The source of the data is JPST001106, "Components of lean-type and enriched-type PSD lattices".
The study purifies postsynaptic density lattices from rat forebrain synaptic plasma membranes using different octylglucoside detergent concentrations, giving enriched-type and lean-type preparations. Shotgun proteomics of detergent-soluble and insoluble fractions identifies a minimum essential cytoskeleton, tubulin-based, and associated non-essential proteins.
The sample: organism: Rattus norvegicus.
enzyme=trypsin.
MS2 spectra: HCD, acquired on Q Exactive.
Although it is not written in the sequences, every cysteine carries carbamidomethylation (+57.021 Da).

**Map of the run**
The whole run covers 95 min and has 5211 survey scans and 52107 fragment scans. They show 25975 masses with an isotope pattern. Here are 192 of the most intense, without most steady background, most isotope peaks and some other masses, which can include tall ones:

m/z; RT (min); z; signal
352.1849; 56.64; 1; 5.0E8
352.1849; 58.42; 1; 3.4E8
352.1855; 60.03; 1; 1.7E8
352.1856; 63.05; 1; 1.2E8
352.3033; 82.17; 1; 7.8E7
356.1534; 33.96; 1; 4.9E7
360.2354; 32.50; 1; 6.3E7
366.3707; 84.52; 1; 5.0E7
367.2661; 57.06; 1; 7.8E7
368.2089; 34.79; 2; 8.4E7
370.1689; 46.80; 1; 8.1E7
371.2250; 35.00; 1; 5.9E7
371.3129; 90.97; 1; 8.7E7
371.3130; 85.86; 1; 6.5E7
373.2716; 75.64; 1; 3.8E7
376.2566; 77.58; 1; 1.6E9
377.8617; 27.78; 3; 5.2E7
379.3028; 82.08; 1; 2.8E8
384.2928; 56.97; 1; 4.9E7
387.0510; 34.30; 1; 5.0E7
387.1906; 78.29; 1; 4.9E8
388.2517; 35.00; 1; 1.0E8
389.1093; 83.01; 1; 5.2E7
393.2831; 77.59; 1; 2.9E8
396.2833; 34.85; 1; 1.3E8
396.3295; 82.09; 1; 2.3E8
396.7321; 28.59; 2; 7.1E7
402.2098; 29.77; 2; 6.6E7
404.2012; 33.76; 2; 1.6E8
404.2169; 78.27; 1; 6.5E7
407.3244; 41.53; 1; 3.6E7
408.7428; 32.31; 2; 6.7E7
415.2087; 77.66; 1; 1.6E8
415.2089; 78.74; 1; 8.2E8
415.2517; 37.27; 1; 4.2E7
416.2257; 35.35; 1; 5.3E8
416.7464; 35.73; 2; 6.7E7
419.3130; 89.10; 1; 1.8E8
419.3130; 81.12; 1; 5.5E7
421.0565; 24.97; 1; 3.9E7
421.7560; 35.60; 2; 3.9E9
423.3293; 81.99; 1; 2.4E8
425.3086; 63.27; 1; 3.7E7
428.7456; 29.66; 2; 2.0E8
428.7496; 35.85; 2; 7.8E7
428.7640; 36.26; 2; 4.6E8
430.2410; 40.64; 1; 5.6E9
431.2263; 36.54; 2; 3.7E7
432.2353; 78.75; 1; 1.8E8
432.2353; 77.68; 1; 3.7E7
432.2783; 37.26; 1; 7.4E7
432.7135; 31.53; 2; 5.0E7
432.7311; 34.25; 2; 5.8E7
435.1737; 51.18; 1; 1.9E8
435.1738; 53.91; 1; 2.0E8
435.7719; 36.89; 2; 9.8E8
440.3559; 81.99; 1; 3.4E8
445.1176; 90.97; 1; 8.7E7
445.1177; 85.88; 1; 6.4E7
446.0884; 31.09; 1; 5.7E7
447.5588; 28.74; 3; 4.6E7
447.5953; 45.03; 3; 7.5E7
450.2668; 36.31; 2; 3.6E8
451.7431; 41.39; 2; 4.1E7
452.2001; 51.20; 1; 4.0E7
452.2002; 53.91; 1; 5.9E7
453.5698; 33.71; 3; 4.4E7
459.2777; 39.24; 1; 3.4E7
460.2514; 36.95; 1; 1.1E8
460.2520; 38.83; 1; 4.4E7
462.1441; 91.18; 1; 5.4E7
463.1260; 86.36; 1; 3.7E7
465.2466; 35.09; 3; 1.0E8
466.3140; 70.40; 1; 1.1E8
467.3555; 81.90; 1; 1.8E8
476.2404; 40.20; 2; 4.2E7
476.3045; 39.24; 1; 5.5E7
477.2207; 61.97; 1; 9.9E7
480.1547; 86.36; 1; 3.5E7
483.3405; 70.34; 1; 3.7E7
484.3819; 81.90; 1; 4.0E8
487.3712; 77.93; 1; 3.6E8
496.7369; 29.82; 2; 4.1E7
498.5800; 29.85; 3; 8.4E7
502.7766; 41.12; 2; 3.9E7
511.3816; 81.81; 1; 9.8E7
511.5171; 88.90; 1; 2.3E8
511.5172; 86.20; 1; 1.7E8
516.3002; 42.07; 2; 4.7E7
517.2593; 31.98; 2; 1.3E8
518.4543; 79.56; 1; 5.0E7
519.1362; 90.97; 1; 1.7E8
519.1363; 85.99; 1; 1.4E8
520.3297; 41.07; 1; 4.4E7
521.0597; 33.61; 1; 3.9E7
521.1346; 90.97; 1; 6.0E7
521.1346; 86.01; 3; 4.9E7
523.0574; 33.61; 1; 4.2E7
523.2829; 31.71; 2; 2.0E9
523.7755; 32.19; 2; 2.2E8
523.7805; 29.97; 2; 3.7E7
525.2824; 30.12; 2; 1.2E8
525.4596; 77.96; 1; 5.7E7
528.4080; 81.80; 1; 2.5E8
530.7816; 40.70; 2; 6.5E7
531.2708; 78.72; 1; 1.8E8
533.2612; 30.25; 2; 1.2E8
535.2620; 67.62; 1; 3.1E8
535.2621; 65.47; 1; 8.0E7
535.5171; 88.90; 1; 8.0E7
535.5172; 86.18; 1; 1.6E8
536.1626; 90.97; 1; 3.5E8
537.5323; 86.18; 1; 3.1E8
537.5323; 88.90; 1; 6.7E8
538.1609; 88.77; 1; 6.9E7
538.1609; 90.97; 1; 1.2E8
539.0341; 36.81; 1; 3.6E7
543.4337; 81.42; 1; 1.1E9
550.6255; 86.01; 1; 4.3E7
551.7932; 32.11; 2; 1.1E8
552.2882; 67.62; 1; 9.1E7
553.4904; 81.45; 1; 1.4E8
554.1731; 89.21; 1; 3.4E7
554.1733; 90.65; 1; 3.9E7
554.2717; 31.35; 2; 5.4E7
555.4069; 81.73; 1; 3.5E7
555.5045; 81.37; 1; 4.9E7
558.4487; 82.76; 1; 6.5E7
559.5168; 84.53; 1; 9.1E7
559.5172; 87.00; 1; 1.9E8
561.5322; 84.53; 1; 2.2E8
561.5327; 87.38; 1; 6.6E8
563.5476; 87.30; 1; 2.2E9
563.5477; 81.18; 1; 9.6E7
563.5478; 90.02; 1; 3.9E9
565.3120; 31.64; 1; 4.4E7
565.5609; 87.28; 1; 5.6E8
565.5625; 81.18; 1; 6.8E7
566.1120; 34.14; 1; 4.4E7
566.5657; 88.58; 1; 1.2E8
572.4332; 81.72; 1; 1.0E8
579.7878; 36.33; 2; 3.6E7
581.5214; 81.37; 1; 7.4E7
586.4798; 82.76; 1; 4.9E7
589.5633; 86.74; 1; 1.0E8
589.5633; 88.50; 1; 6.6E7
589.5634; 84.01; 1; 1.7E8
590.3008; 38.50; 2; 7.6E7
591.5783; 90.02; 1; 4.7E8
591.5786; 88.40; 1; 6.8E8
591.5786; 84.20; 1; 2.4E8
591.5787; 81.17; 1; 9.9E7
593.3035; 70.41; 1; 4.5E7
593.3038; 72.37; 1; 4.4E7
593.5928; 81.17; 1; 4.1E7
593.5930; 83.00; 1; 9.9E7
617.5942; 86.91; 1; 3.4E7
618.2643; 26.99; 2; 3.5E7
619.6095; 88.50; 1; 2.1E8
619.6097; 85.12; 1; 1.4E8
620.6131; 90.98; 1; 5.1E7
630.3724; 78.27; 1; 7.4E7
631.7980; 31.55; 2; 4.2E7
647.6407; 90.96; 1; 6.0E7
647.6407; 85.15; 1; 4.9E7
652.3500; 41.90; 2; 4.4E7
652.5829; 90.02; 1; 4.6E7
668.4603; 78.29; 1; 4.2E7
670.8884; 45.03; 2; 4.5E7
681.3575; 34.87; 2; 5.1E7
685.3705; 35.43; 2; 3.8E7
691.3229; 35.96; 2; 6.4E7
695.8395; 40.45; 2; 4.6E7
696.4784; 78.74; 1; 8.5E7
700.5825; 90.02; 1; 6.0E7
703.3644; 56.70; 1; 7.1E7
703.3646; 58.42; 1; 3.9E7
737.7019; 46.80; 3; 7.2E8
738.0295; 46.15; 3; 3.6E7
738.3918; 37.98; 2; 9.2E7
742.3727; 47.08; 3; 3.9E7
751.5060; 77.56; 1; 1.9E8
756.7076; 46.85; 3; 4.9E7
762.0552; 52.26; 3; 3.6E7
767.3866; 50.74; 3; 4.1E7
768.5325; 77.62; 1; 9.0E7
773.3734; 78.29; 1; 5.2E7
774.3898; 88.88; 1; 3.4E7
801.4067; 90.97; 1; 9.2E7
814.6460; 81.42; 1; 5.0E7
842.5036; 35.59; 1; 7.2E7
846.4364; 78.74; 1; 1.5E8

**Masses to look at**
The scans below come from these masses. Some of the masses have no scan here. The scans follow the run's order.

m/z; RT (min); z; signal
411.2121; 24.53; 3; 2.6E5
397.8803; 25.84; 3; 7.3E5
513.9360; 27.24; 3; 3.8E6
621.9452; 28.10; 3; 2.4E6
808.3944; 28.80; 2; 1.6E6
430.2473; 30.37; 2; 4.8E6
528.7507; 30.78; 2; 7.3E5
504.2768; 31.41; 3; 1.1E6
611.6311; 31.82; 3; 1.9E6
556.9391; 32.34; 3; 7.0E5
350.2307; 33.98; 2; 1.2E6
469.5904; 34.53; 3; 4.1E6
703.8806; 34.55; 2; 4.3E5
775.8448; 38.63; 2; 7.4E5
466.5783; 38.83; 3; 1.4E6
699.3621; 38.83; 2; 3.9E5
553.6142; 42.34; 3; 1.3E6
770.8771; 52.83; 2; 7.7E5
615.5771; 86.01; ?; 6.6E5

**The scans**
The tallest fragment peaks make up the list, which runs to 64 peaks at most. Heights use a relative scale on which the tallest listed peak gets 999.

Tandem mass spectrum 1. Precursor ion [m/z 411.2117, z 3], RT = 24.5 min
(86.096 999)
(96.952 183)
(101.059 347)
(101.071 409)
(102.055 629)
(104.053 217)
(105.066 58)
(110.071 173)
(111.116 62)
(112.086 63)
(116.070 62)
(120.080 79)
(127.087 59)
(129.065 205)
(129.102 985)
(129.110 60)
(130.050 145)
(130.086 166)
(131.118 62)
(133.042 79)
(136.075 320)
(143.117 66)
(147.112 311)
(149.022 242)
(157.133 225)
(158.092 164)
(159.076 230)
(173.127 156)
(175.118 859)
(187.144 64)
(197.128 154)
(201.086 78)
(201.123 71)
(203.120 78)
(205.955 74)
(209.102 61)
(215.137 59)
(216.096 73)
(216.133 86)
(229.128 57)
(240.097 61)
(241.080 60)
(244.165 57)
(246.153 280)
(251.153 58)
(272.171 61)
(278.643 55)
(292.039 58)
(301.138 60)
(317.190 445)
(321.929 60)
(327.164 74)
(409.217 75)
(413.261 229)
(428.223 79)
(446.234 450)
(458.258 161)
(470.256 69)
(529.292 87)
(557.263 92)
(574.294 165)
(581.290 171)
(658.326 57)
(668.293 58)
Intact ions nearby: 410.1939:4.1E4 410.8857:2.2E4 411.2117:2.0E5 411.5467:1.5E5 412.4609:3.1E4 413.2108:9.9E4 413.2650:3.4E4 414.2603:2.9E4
Ions assigned: y1 175.12, y2 246.15, y3 317.19, y4 446.23, y5 574.29, b2 216.13, b4 458.26, b5 529.29, b6 658.33, y1-NH3 158.09, y2-NH3 229.13, y4-H2O 428.22, y5-NH3 557.26, y5-H2O 2+ 278.64, b3-H2O 327.16, L/I immonium 86.10, Q immonium 101.07, E immonium 102.06, R-NH3 immonium 112.09
Leading candidate: SKELAEQEAAR (98%)

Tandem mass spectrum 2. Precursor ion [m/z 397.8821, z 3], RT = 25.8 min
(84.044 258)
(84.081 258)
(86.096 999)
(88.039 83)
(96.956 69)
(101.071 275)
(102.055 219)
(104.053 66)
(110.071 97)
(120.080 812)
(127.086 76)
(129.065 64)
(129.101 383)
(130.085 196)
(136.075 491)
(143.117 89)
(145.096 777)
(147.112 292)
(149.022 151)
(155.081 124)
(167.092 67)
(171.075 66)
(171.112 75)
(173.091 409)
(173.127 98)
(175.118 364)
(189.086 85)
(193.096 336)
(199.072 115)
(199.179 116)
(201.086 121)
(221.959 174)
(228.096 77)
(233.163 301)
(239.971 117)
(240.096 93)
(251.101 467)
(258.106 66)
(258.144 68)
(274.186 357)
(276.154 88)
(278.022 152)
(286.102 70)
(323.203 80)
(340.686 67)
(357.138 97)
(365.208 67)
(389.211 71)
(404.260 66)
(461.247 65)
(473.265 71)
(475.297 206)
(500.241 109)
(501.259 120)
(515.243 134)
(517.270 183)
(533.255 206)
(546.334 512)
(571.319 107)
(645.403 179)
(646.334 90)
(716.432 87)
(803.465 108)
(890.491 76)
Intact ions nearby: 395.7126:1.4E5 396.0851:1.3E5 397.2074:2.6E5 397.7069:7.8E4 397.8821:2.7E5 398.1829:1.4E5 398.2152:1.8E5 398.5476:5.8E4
Ions assigned: y1 175.12, y3 404.26, y4 475.30, y5 546.33, y6 645.40, y6 2+ 323.20, y7 716.43, y8 803.47, y9 890.49, b2 173.09, b2-H2O 155.08, a2 145.10, int. SAV 258.14, E-H2O immonium 84.04, K-NH3 immonium 84.08, E immonium 102.06
Leading candidate: TAESSAVAATKR (99%)

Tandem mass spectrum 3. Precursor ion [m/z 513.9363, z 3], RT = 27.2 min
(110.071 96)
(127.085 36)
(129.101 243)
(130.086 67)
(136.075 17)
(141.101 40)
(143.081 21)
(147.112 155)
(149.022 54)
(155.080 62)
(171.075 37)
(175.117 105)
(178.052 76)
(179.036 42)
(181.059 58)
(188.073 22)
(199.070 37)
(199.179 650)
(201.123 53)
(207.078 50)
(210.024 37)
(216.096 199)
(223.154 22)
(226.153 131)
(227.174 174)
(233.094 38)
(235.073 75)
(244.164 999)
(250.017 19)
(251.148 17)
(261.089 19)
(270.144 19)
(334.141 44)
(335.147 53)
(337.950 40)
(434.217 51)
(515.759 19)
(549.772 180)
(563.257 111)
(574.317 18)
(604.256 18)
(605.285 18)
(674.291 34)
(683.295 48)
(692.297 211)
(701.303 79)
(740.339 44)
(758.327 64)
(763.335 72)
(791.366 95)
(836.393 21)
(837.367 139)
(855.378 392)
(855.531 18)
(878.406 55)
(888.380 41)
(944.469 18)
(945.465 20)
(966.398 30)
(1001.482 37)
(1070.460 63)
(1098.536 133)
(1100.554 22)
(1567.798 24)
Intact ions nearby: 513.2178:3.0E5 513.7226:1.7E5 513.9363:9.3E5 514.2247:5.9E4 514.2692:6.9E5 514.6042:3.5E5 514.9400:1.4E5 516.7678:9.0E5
Ions assigned: y1 147.11, y2 244.16, y5 574.32, y9 944.47, y10 1001.48, y11 1098.54, y11 2+ 549.77, b2 227.17, y1-H2O 129.10, y1-NH3 130.09, y2-H2O 226.15, y12-NH3 2+ 605.29, a2 199.18, int. PG-CO 127.09, int. PG 155.08, int. IS 201.12, int. SQ 216.10, y9 isotope 945.47
Leading candidate: IISQPGPGSESKDPK (99%)

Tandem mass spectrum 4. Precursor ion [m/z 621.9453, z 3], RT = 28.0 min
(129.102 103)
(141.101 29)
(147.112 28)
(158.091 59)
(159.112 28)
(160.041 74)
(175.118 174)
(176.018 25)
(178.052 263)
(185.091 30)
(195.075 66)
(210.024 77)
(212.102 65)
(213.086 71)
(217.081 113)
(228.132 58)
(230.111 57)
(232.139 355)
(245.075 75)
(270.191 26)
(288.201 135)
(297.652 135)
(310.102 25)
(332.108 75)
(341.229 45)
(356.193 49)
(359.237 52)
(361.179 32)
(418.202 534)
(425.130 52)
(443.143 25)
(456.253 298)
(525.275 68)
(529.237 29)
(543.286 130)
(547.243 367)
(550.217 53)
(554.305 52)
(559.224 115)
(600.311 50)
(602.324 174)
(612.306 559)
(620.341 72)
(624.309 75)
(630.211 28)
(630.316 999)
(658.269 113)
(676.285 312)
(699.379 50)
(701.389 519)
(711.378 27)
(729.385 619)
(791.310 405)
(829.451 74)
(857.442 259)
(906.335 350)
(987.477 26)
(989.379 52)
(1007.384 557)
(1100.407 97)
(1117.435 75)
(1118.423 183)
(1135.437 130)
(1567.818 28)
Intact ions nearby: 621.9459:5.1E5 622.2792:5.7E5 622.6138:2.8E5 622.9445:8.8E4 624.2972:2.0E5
Ions assigned: y1 175.12, y2 232.14, y3 361.18, y4 418.20, y5 547.24, y6 676.29, y7 791.31, y8 906.34, y9 1007.38, y10 1135.44, b2 270.19, b3 341.23, b4 456.25, b5 543.29, b6 630.32, b7 729.39, b8 857.44, y1-NH3 158.09, y5-H2O 529.24, y6-H2O 658.27, y9-H2O 989.38, y10-H2O 1117.44, y10-NH3 1118.42, y10-H2O 2+ 559.22, b5-H2O 525.28, b6-H2O 612.31, b7-H2O 711.38, b7-H2O 2+ 356.19, a6 602.32, a7 701.39, a8 829.45, int. QT-H2O 212.10, int. TD 217.08, int. VQ 228.13, int. QT 230.11, int. DE 245.08, int. TDD 332.11
Leading candidate: RIADSSVQTDDEEGEGR (99%)

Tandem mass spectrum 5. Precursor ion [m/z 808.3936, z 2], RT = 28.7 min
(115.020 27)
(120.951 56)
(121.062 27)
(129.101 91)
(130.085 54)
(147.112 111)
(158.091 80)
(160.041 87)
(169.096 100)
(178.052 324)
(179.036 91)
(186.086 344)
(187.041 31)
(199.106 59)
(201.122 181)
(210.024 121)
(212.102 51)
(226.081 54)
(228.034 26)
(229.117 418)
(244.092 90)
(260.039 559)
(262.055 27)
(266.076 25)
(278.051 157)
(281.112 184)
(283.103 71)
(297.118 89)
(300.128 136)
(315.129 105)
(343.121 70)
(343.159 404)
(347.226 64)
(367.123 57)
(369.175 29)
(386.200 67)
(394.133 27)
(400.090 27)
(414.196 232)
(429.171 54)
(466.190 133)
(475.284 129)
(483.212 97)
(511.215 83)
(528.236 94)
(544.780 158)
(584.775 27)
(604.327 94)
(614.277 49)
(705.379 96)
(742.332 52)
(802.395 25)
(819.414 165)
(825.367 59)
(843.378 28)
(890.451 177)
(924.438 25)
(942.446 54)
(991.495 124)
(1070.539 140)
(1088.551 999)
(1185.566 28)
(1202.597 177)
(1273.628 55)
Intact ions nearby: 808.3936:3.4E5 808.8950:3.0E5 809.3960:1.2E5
Ions assigned: y1 147.11, y3 347.23, y4 475.28, y5 604.33, y6 705.38, y7 819.41, y8 890.45, y9 991.50, y10 1088.55, y10 2+ 544.78, y11 1202.60, y12 1273.63, b2 229.12, b3 343.16, b4 414.20, b5 528.24, y1-H2O 129.10, y1-NH3 130.09, y7-NH3 802.40, y10-H2O 1070.54, y11-NH3 1185.57, b5-NH3 511.22, a2 201.12, a4 386.20, int. NA-CO 158.09, int. NA 186.09, int. PT 199.11, int. NP 212.10, int. EN-H2O 226.08, int. EN 244.09, int. ENA-H2O 297.12, int. NAN 300.13, int. ENA 315.13, int. ENAN 429.17, int. PTANTE 614.28
Leading candidate: VENANPTANTEQTVK (99%)

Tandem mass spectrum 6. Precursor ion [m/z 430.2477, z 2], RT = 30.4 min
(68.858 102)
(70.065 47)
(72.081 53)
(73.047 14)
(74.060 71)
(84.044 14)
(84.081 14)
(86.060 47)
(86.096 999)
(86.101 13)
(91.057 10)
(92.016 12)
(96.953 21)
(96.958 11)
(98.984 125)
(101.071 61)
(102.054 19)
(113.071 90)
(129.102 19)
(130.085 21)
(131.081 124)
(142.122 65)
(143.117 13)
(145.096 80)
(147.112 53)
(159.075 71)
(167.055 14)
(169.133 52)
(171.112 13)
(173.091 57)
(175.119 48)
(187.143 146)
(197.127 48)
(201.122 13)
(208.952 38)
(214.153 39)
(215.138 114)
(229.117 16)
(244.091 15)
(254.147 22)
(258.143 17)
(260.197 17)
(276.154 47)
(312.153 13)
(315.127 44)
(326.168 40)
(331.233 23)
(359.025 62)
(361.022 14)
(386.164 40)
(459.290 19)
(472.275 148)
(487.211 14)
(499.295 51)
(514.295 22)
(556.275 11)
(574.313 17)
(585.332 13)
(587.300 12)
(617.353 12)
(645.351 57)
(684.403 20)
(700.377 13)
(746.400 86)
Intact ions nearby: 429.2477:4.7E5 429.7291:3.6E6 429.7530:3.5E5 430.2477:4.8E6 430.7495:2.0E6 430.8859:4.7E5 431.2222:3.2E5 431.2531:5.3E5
Ions assigned: y1 147.11, y2 260.20, y3 331.23, y4 459.29, y5 574.31, y6 645.35, y7 746.40, b2 215.14, y1-H2O 129.10, y1-NH3 130.09, b2-H2O 197.13, a2 187.14, int. TA-CO 145.10, int. TA 173.09, int. DQ 244.09, int. ADQ 315.13, int. ADQA 386.16, T immonium 74.06, Q-NH3 immonium 84.04, K-NH3 immonium 84.08, L/I immonium 86.10, Q immonium 101.07
Leading candidate: ITADQALK (90%)

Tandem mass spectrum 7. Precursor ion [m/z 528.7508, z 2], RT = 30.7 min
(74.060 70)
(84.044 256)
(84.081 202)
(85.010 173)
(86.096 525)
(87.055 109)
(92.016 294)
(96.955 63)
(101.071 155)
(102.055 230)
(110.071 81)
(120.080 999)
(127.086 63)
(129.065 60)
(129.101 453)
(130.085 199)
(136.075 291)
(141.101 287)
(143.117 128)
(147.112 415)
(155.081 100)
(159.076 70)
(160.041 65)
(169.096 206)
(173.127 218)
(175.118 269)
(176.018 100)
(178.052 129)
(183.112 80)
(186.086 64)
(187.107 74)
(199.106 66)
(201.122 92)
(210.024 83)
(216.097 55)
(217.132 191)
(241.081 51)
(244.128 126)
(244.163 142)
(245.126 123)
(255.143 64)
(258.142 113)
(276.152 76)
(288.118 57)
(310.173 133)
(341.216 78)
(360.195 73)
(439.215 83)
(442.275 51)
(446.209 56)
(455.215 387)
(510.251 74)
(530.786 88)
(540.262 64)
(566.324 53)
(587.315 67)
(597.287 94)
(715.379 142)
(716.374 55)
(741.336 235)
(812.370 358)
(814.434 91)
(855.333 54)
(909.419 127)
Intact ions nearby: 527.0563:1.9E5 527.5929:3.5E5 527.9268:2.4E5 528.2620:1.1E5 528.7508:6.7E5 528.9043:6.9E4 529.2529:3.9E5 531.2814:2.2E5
Ions assigned: y1 147.11, y2 276.15, y3 439.22, y4 540.26, y6 741.34, y7 812.37, y8 909.42, y8 2+ 455.22, b2 245.13, y1-H2O 129.10, y1-NH3 130.09, y2-H2O 258.14, y8-H2O 2+ 446.21, a2 217.13, T immonium 74.06, E-H2O immonium 84.04, K-NH3 immonium 84.08, N immonium 87.06, E immonium 102.06, F immonium 120.08, Y immonium 136.08
Leading candidate: FPASNTYEK (99%)

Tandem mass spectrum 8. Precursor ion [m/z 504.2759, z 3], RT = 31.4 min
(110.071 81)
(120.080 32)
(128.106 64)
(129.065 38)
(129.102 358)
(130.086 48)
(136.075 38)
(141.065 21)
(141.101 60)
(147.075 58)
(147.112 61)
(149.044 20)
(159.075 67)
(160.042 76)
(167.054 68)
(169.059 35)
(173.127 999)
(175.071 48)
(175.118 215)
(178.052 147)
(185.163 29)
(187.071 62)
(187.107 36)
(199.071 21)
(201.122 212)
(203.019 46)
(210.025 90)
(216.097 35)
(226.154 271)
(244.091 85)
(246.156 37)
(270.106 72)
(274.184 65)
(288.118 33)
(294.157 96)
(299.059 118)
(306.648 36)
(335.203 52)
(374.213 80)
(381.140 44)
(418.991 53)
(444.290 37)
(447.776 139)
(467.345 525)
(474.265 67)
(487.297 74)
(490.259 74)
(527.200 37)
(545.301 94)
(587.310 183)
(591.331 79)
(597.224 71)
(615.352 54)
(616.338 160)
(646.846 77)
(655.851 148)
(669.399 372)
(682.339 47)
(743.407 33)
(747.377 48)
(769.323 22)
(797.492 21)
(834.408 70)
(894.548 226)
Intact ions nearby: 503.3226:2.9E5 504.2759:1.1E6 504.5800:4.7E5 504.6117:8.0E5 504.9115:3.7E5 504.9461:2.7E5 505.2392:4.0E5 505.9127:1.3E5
Ions assigned: y1 175.12, y4 444.29, y6 669.40, y6 2+ 335.20, y7 797.49, y8 894.55, y8 2+ 447.78, y11 2+ 591.33, y12 2+ 655.85, b2 201.12, y12-H2O 2+ 646.85, a2 173.13, int. EGT-H2O 270.11, int. EGT 288.12
Leading candidate: TVEGTEPKPQGVIR (99%)
Likely also present: SSSMAAGLER [z=2] - b2 175.07, y4 474.27, y5 545.30, y6 616.34, y7 747.38, y8 834.41

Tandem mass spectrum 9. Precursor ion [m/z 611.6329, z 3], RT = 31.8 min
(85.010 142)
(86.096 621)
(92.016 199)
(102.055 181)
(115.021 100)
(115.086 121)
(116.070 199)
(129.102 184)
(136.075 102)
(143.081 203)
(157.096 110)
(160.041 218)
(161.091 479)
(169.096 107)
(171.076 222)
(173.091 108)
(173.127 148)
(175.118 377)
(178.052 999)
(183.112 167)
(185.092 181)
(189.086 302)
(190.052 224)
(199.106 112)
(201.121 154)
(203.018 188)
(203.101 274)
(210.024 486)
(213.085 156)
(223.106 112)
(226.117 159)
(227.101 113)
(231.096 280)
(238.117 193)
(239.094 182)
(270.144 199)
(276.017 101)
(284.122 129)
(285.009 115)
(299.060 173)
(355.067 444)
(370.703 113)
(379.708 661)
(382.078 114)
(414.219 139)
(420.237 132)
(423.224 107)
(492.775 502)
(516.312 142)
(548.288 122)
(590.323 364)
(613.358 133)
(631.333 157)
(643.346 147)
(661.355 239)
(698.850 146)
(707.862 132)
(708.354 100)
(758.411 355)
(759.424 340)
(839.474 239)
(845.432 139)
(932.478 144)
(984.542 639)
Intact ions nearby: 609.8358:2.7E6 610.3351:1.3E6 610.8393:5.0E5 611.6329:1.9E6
Ions assigned: y1 175.12, y4 516.31, y5 631.33, y6 759.42, y8 984.54, y8 2+ 492.78, y11 2+ 643.35, y12 2+ 707.86, b2 189.09, y9-H2O 2+ 548.29, y12-H2O 2+ 698.85, b2-H2O 171.08, a2 161.09, L/I immonium 86.10, E immonium 102.06
Leading candidate: TSTEEATEPQKDEVLR (99%)

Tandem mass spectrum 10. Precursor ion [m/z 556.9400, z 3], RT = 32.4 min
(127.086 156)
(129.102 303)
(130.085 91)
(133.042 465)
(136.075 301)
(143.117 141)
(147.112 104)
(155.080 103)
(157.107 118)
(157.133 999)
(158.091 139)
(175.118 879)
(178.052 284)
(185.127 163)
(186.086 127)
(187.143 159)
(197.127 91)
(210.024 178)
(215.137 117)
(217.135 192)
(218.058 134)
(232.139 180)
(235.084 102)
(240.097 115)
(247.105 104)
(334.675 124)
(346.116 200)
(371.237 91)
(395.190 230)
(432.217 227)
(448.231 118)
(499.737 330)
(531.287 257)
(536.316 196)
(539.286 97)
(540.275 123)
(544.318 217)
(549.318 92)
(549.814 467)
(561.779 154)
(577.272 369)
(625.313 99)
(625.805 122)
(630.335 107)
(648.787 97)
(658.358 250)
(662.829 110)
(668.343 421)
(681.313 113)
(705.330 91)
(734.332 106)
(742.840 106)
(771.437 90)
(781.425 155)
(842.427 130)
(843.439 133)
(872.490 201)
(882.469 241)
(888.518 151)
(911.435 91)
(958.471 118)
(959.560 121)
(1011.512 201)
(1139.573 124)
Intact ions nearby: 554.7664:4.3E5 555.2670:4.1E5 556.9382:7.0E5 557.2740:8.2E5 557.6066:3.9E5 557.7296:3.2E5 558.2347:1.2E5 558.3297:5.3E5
Ions assigned: y1 175.12, y3 432.22, y4 531.29, y5 668.34, y5 2+ 334.68, y6 781.43, y7 882.47, y8 1011.51, y9 1139.57, y11 2+ 662.83, y12 2+ 742.84, b2 185.13, y1-H2O 157.11, y1-NH3 158.09, y9-NH3 2+ 561.78, y10-H2O 2+ 625.31, y10-NH3 2+ 625.81, y12-NH3 2+ 734.33, a2 157.13, int. CGQ 346.12, C(cam) immonium 133.04
Leading candidate: AICGQQETLHVQER (99%)

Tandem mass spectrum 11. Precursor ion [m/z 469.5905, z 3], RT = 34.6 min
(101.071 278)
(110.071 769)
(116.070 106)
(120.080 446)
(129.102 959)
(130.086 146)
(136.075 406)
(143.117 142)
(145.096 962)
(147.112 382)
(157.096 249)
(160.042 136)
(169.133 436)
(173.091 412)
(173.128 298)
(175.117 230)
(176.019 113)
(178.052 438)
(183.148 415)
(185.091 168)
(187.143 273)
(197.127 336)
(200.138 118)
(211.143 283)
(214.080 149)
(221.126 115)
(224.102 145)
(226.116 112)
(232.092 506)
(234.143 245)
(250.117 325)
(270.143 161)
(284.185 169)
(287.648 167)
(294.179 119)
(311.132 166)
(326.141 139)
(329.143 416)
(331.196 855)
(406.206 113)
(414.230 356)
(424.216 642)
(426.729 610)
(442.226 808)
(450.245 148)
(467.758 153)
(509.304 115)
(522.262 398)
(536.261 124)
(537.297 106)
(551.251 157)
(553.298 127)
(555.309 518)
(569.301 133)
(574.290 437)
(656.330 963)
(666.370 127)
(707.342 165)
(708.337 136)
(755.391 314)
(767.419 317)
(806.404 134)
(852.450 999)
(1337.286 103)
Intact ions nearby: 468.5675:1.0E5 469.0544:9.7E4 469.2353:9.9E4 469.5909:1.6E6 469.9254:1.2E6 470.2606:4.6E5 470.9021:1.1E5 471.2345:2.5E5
Ions assigned: y1 147.11, y2 234.14, y3 331.20, y5 569.30, y6 656.33, y7 755.39, y8 852.45, y8 2+ 426.73, b2 211.14, b5 442.23, b6 555.31, y1-H2O 129.10, y1-NH3 130.09, y3-H2O 2+ 157.10, y4-H2O 450.25, y4-NH3 2+ 226.12, b5-H2O 424.22, b6-H2O 537.30, a2 183.15, a5 414.23, int. PV-CO 169.13, int. PS 185.09, int. PV 197.13, int. SGS-H2O 214.08, int. SGS 232.09, int. STH 326.14, int. PSGS 329.14, int. PVSTH 522.26, H immonium 110.07
Leading candidate: LPSGSLPVSTHPSK (99%)

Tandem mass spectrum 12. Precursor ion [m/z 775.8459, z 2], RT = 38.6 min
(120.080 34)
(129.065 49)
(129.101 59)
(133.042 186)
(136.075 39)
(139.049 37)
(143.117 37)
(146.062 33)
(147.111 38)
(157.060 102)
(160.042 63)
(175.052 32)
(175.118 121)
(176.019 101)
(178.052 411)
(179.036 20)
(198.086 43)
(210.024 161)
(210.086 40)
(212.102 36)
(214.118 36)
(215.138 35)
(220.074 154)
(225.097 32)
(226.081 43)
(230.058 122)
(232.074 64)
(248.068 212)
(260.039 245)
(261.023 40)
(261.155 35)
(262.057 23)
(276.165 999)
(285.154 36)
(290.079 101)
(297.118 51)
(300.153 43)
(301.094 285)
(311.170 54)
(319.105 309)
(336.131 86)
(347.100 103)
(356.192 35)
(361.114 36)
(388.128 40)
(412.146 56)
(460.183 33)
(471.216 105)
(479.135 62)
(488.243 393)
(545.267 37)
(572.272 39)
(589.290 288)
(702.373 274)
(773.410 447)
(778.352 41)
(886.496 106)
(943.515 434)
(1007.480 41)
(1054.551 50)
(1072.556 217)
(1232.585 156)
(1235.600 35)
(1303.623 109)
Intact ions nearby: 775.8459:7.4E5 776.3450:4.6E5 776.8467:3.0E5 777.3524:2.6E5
Ions assigned: y1 175.12, y2 276.17, y4 488.24, y5 589.29, y6 702.37, y7 773.41, y8 886.50, y9 943.52, y10 1072.56, y11 1232.59, y12 1303.62, b2 248.07, b3 319.11, b4 479.14, y4-NH3 471.22, y10-H2O 1054.55, b2-H2O 230.06, b3-H2O 301.09, a1 133.04, a2 220.07, int. LT 215.14, int. AC 232.07, int. CE 290.08, int. EGL 300.15, int. CEG 347.10, int. ACE 361.11, int. CEGL 460.18
Leading candidate: CSACEGLALTPDTR (99%)

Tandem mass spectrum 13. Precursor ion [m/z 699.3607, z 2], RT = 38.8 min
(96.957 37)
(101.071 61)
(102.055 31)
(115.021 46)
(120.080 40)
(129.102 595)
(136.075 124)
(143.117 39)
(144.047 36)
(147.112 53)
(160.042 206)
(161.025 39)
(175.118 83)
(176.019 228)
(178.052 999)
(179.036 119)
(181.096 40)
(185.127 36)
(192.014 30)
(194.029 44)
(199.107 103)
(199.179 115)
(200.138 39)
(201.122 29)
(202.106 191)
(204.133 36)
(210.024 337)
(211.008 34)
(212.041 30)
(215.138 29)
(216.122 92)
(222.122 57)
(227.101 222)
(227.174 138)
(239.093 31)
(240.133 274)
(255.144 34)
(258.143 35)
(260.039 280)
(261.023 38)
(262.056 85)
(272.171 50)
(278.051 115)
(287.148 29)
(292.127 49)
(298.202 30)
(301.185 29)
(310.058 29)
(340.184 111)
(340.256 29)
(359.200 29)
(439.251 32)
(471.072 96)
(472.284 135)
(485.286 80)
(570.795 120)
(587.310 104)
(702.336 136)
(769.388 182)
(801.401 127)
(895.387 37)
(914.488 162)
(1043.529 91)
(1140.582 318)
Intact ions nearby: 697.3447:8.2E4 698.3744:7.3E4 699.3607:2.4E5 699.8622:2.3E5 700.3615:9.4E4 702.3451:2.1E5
Ions assigned: y1 175.12, y2 272.17, y3 359.20, y4 472.28, y5 587.31, y6 702.34, y7 801.40, y8 914.49, y9 1043.53, y10 1140.58, y10 2+ 570.80, b2 258.14, y2-NH3 255.14, b2-H2O 240.13, b6-NH3 2+ 340.18, a1 102.06, int. PELV 439.25
Leading candidate: EKPELVDDLSPR (99%)

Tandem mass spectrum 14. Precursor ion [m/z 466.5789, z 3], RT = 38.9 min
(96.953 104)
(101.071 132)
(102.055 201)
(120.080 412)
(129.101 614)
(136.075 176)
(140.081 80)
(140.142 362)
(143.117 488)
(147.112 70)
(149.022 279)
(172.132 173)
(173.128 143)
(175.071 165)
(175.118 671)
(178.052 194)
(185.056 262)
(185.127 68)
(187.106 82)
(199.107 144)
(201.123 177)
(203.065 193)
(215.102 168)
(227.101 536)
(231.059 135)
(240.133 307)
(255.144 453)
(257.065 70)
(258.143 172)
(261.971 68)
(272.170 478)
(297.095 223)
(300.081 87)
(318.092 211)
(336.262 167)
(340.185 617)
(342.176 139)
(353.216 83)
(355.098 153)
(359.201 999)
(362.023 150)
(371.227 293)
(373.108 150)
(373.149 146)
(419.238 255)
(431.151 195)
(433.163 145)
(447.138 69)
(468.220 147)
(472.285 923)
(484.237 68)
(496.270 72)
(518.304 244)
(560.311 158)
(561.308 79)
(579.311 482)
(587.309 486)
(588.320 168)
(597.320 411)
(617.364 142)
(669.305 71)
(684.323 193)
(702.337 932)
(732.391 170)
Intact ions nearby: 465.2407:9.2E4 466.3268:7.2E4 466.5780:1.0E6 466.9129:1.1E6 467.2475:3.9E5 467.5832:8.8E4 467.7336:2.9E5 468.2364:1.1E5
The same neutral mass as scan 13, in a different charge state and at about the same time. Recurring here: scan 13's b2, y1, y2, y3, y4, y5 and y6.
Ions assigned: y1 175.12, y2 272.17, y3 359.20, y4 472.29, y5 587.31, y6 702.34, b2 258.14, b4 484.24, b5 597.32, y2-NH3 255.14, y3-NH3 342.18, y6-H2O 684.32, b2-H2O 240.13, b5-H2O 579.31, b6-NH3 2+ 340.19, a1 102.06, int. LS-CO 173.13, int. VD-CO 187.11, int. PE-CO 199.11, int. LS 201.12, int. DD-CO 203.07, int. VD 215.10, int. PE 227.10, int. DD 231.06, int. PELVDD 669.31
Leading candidate: EKPELVDDLSPR (99%)

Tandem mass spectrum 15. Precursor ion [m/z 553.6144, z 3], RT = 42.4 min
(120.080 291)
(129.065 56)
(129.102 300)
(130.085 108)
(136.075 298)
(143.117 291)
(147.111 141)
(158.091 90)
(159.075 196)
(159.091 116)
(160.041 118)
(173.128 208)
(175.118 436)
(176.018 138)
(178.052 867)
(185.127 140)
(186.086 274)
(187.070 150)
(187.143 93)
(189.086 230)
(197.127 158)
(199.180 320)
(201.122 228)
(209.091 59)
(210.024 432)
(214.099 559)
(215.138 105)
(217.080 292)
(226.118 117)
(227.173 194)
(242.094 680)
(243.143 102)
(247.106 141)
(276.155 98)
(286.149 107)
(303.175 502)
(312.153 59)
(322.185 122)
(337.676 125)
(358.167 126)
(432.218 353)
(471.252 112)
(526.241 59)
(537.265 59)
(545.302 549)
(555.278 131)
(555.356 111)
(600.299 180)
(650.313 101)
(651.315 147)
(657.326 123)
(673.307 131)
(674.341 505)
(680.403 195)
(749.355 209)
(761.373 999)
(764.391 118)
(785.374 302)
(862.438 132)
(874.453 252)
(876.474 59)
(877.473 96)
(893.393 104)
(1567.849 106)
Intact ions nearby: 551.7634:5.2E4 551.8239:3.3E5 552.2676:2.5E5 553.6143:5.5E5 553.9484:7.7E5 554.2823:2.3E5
Ions assigned: y1 175.12, y2 303.18, y3 432.22, y4 545.30, y5 674.34, y5 2+ 337.68, y6 761.37, y7 874.45, b2 243.14, b3 358.17, b4 471.25, b5 600.30, b6 657.33, b7 785.37, y1-NH3 158.09, y2-NH3 286.15, y13-NH3 2+ 764.39, b2-NH3 226.12
Leading candidate: NKDLEGQLSELEQR (99%)

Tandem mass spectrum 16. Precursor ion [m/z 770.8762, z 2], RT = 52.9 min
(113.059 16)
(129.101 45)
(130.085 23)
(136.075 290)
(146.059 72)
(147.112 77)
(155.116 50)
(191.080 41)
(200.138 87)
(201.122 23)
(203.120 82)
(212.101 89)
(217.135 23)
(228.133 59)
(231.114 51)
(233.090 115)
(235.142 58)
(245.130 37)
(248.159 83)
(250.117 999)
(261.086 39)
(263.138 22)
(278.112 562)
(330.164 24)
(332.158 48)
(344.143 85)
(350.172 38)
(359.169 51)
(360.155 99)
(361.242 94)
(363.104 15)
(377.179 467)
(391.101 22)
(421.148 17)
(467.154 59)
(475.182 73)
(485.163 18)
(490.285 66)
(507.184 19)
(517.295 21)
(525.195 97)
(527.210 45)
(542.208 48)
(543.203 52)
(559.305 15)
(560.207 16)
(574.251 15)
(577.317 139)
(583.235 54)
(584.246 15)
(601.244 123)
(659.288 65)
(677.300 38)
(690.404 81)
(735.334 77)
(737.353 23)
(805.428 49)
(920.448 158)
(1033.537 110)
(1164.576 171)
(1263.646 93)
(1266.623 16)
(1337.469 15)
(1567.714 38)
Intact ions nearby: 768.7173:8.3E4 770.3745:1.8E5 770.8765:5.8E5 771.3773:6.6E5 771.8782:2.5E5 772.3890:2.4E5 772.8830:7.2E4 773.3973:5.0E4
Ions assigned: y1 147.11, y2 248.16, y3 361.24, y4 490.29, y5 577.32, y6 690.40, y7 805.43, y8 920.45, y9 1033.54, y10 1164.58, y11 1263.65, b2 278.11, b3 377.18, y1-H2O 129.10, y1-NH3 130.09, y5-H2O 559.31, b2-NH3 261.09, b3-H2O 359.17, b3-NH3 360.16, a2 250.12, int. IS 201.12, int. VM-CO 203.12, int. MI-CO 217.14, int. VM 231.11, int. YV-CO 235.14, int. MI 245.13, int. YV 263.14, int. ISE 330.16, int. IDD 344.14, int. MIDD 475.18, Y immonium 136.08
Leading candidate: NYVMIDDISELTK (99%)

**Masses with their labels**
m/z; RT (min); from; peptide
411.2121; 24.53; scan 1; SKELAEQEAAR
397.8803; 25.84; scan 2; TAESSAVAATKR
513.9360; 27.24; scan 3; IISQPGPGSESKDPK
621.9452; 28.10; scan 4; RIADSSVQTDDEEGEGR
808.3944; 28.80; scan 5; VENANPTANTEQTVK
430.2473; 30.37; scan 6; ITADQALK
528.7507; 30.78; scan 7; FPASNTYEK
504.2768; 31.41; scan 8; TVEGTEPKPQGVIR
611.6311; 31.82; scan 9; TSTEEATEPQKDEVLR
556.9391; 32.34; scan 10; AICGQQETLHVQER
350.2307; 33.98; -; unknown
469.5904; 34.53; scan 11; LPSGSLPVSTHPSK
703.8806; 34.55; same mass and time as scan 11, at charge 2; LPSGSLPVSTHPSK
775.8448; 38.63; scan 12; CSACEGLALTPDTR
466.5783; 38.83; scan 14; EKPELVDDLSPR
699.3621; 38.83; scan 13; EKPELVDDLSPR
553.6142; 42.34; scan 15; NKDLEGQLSELEQR
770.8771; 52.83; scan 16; NYVMIDDISELTK
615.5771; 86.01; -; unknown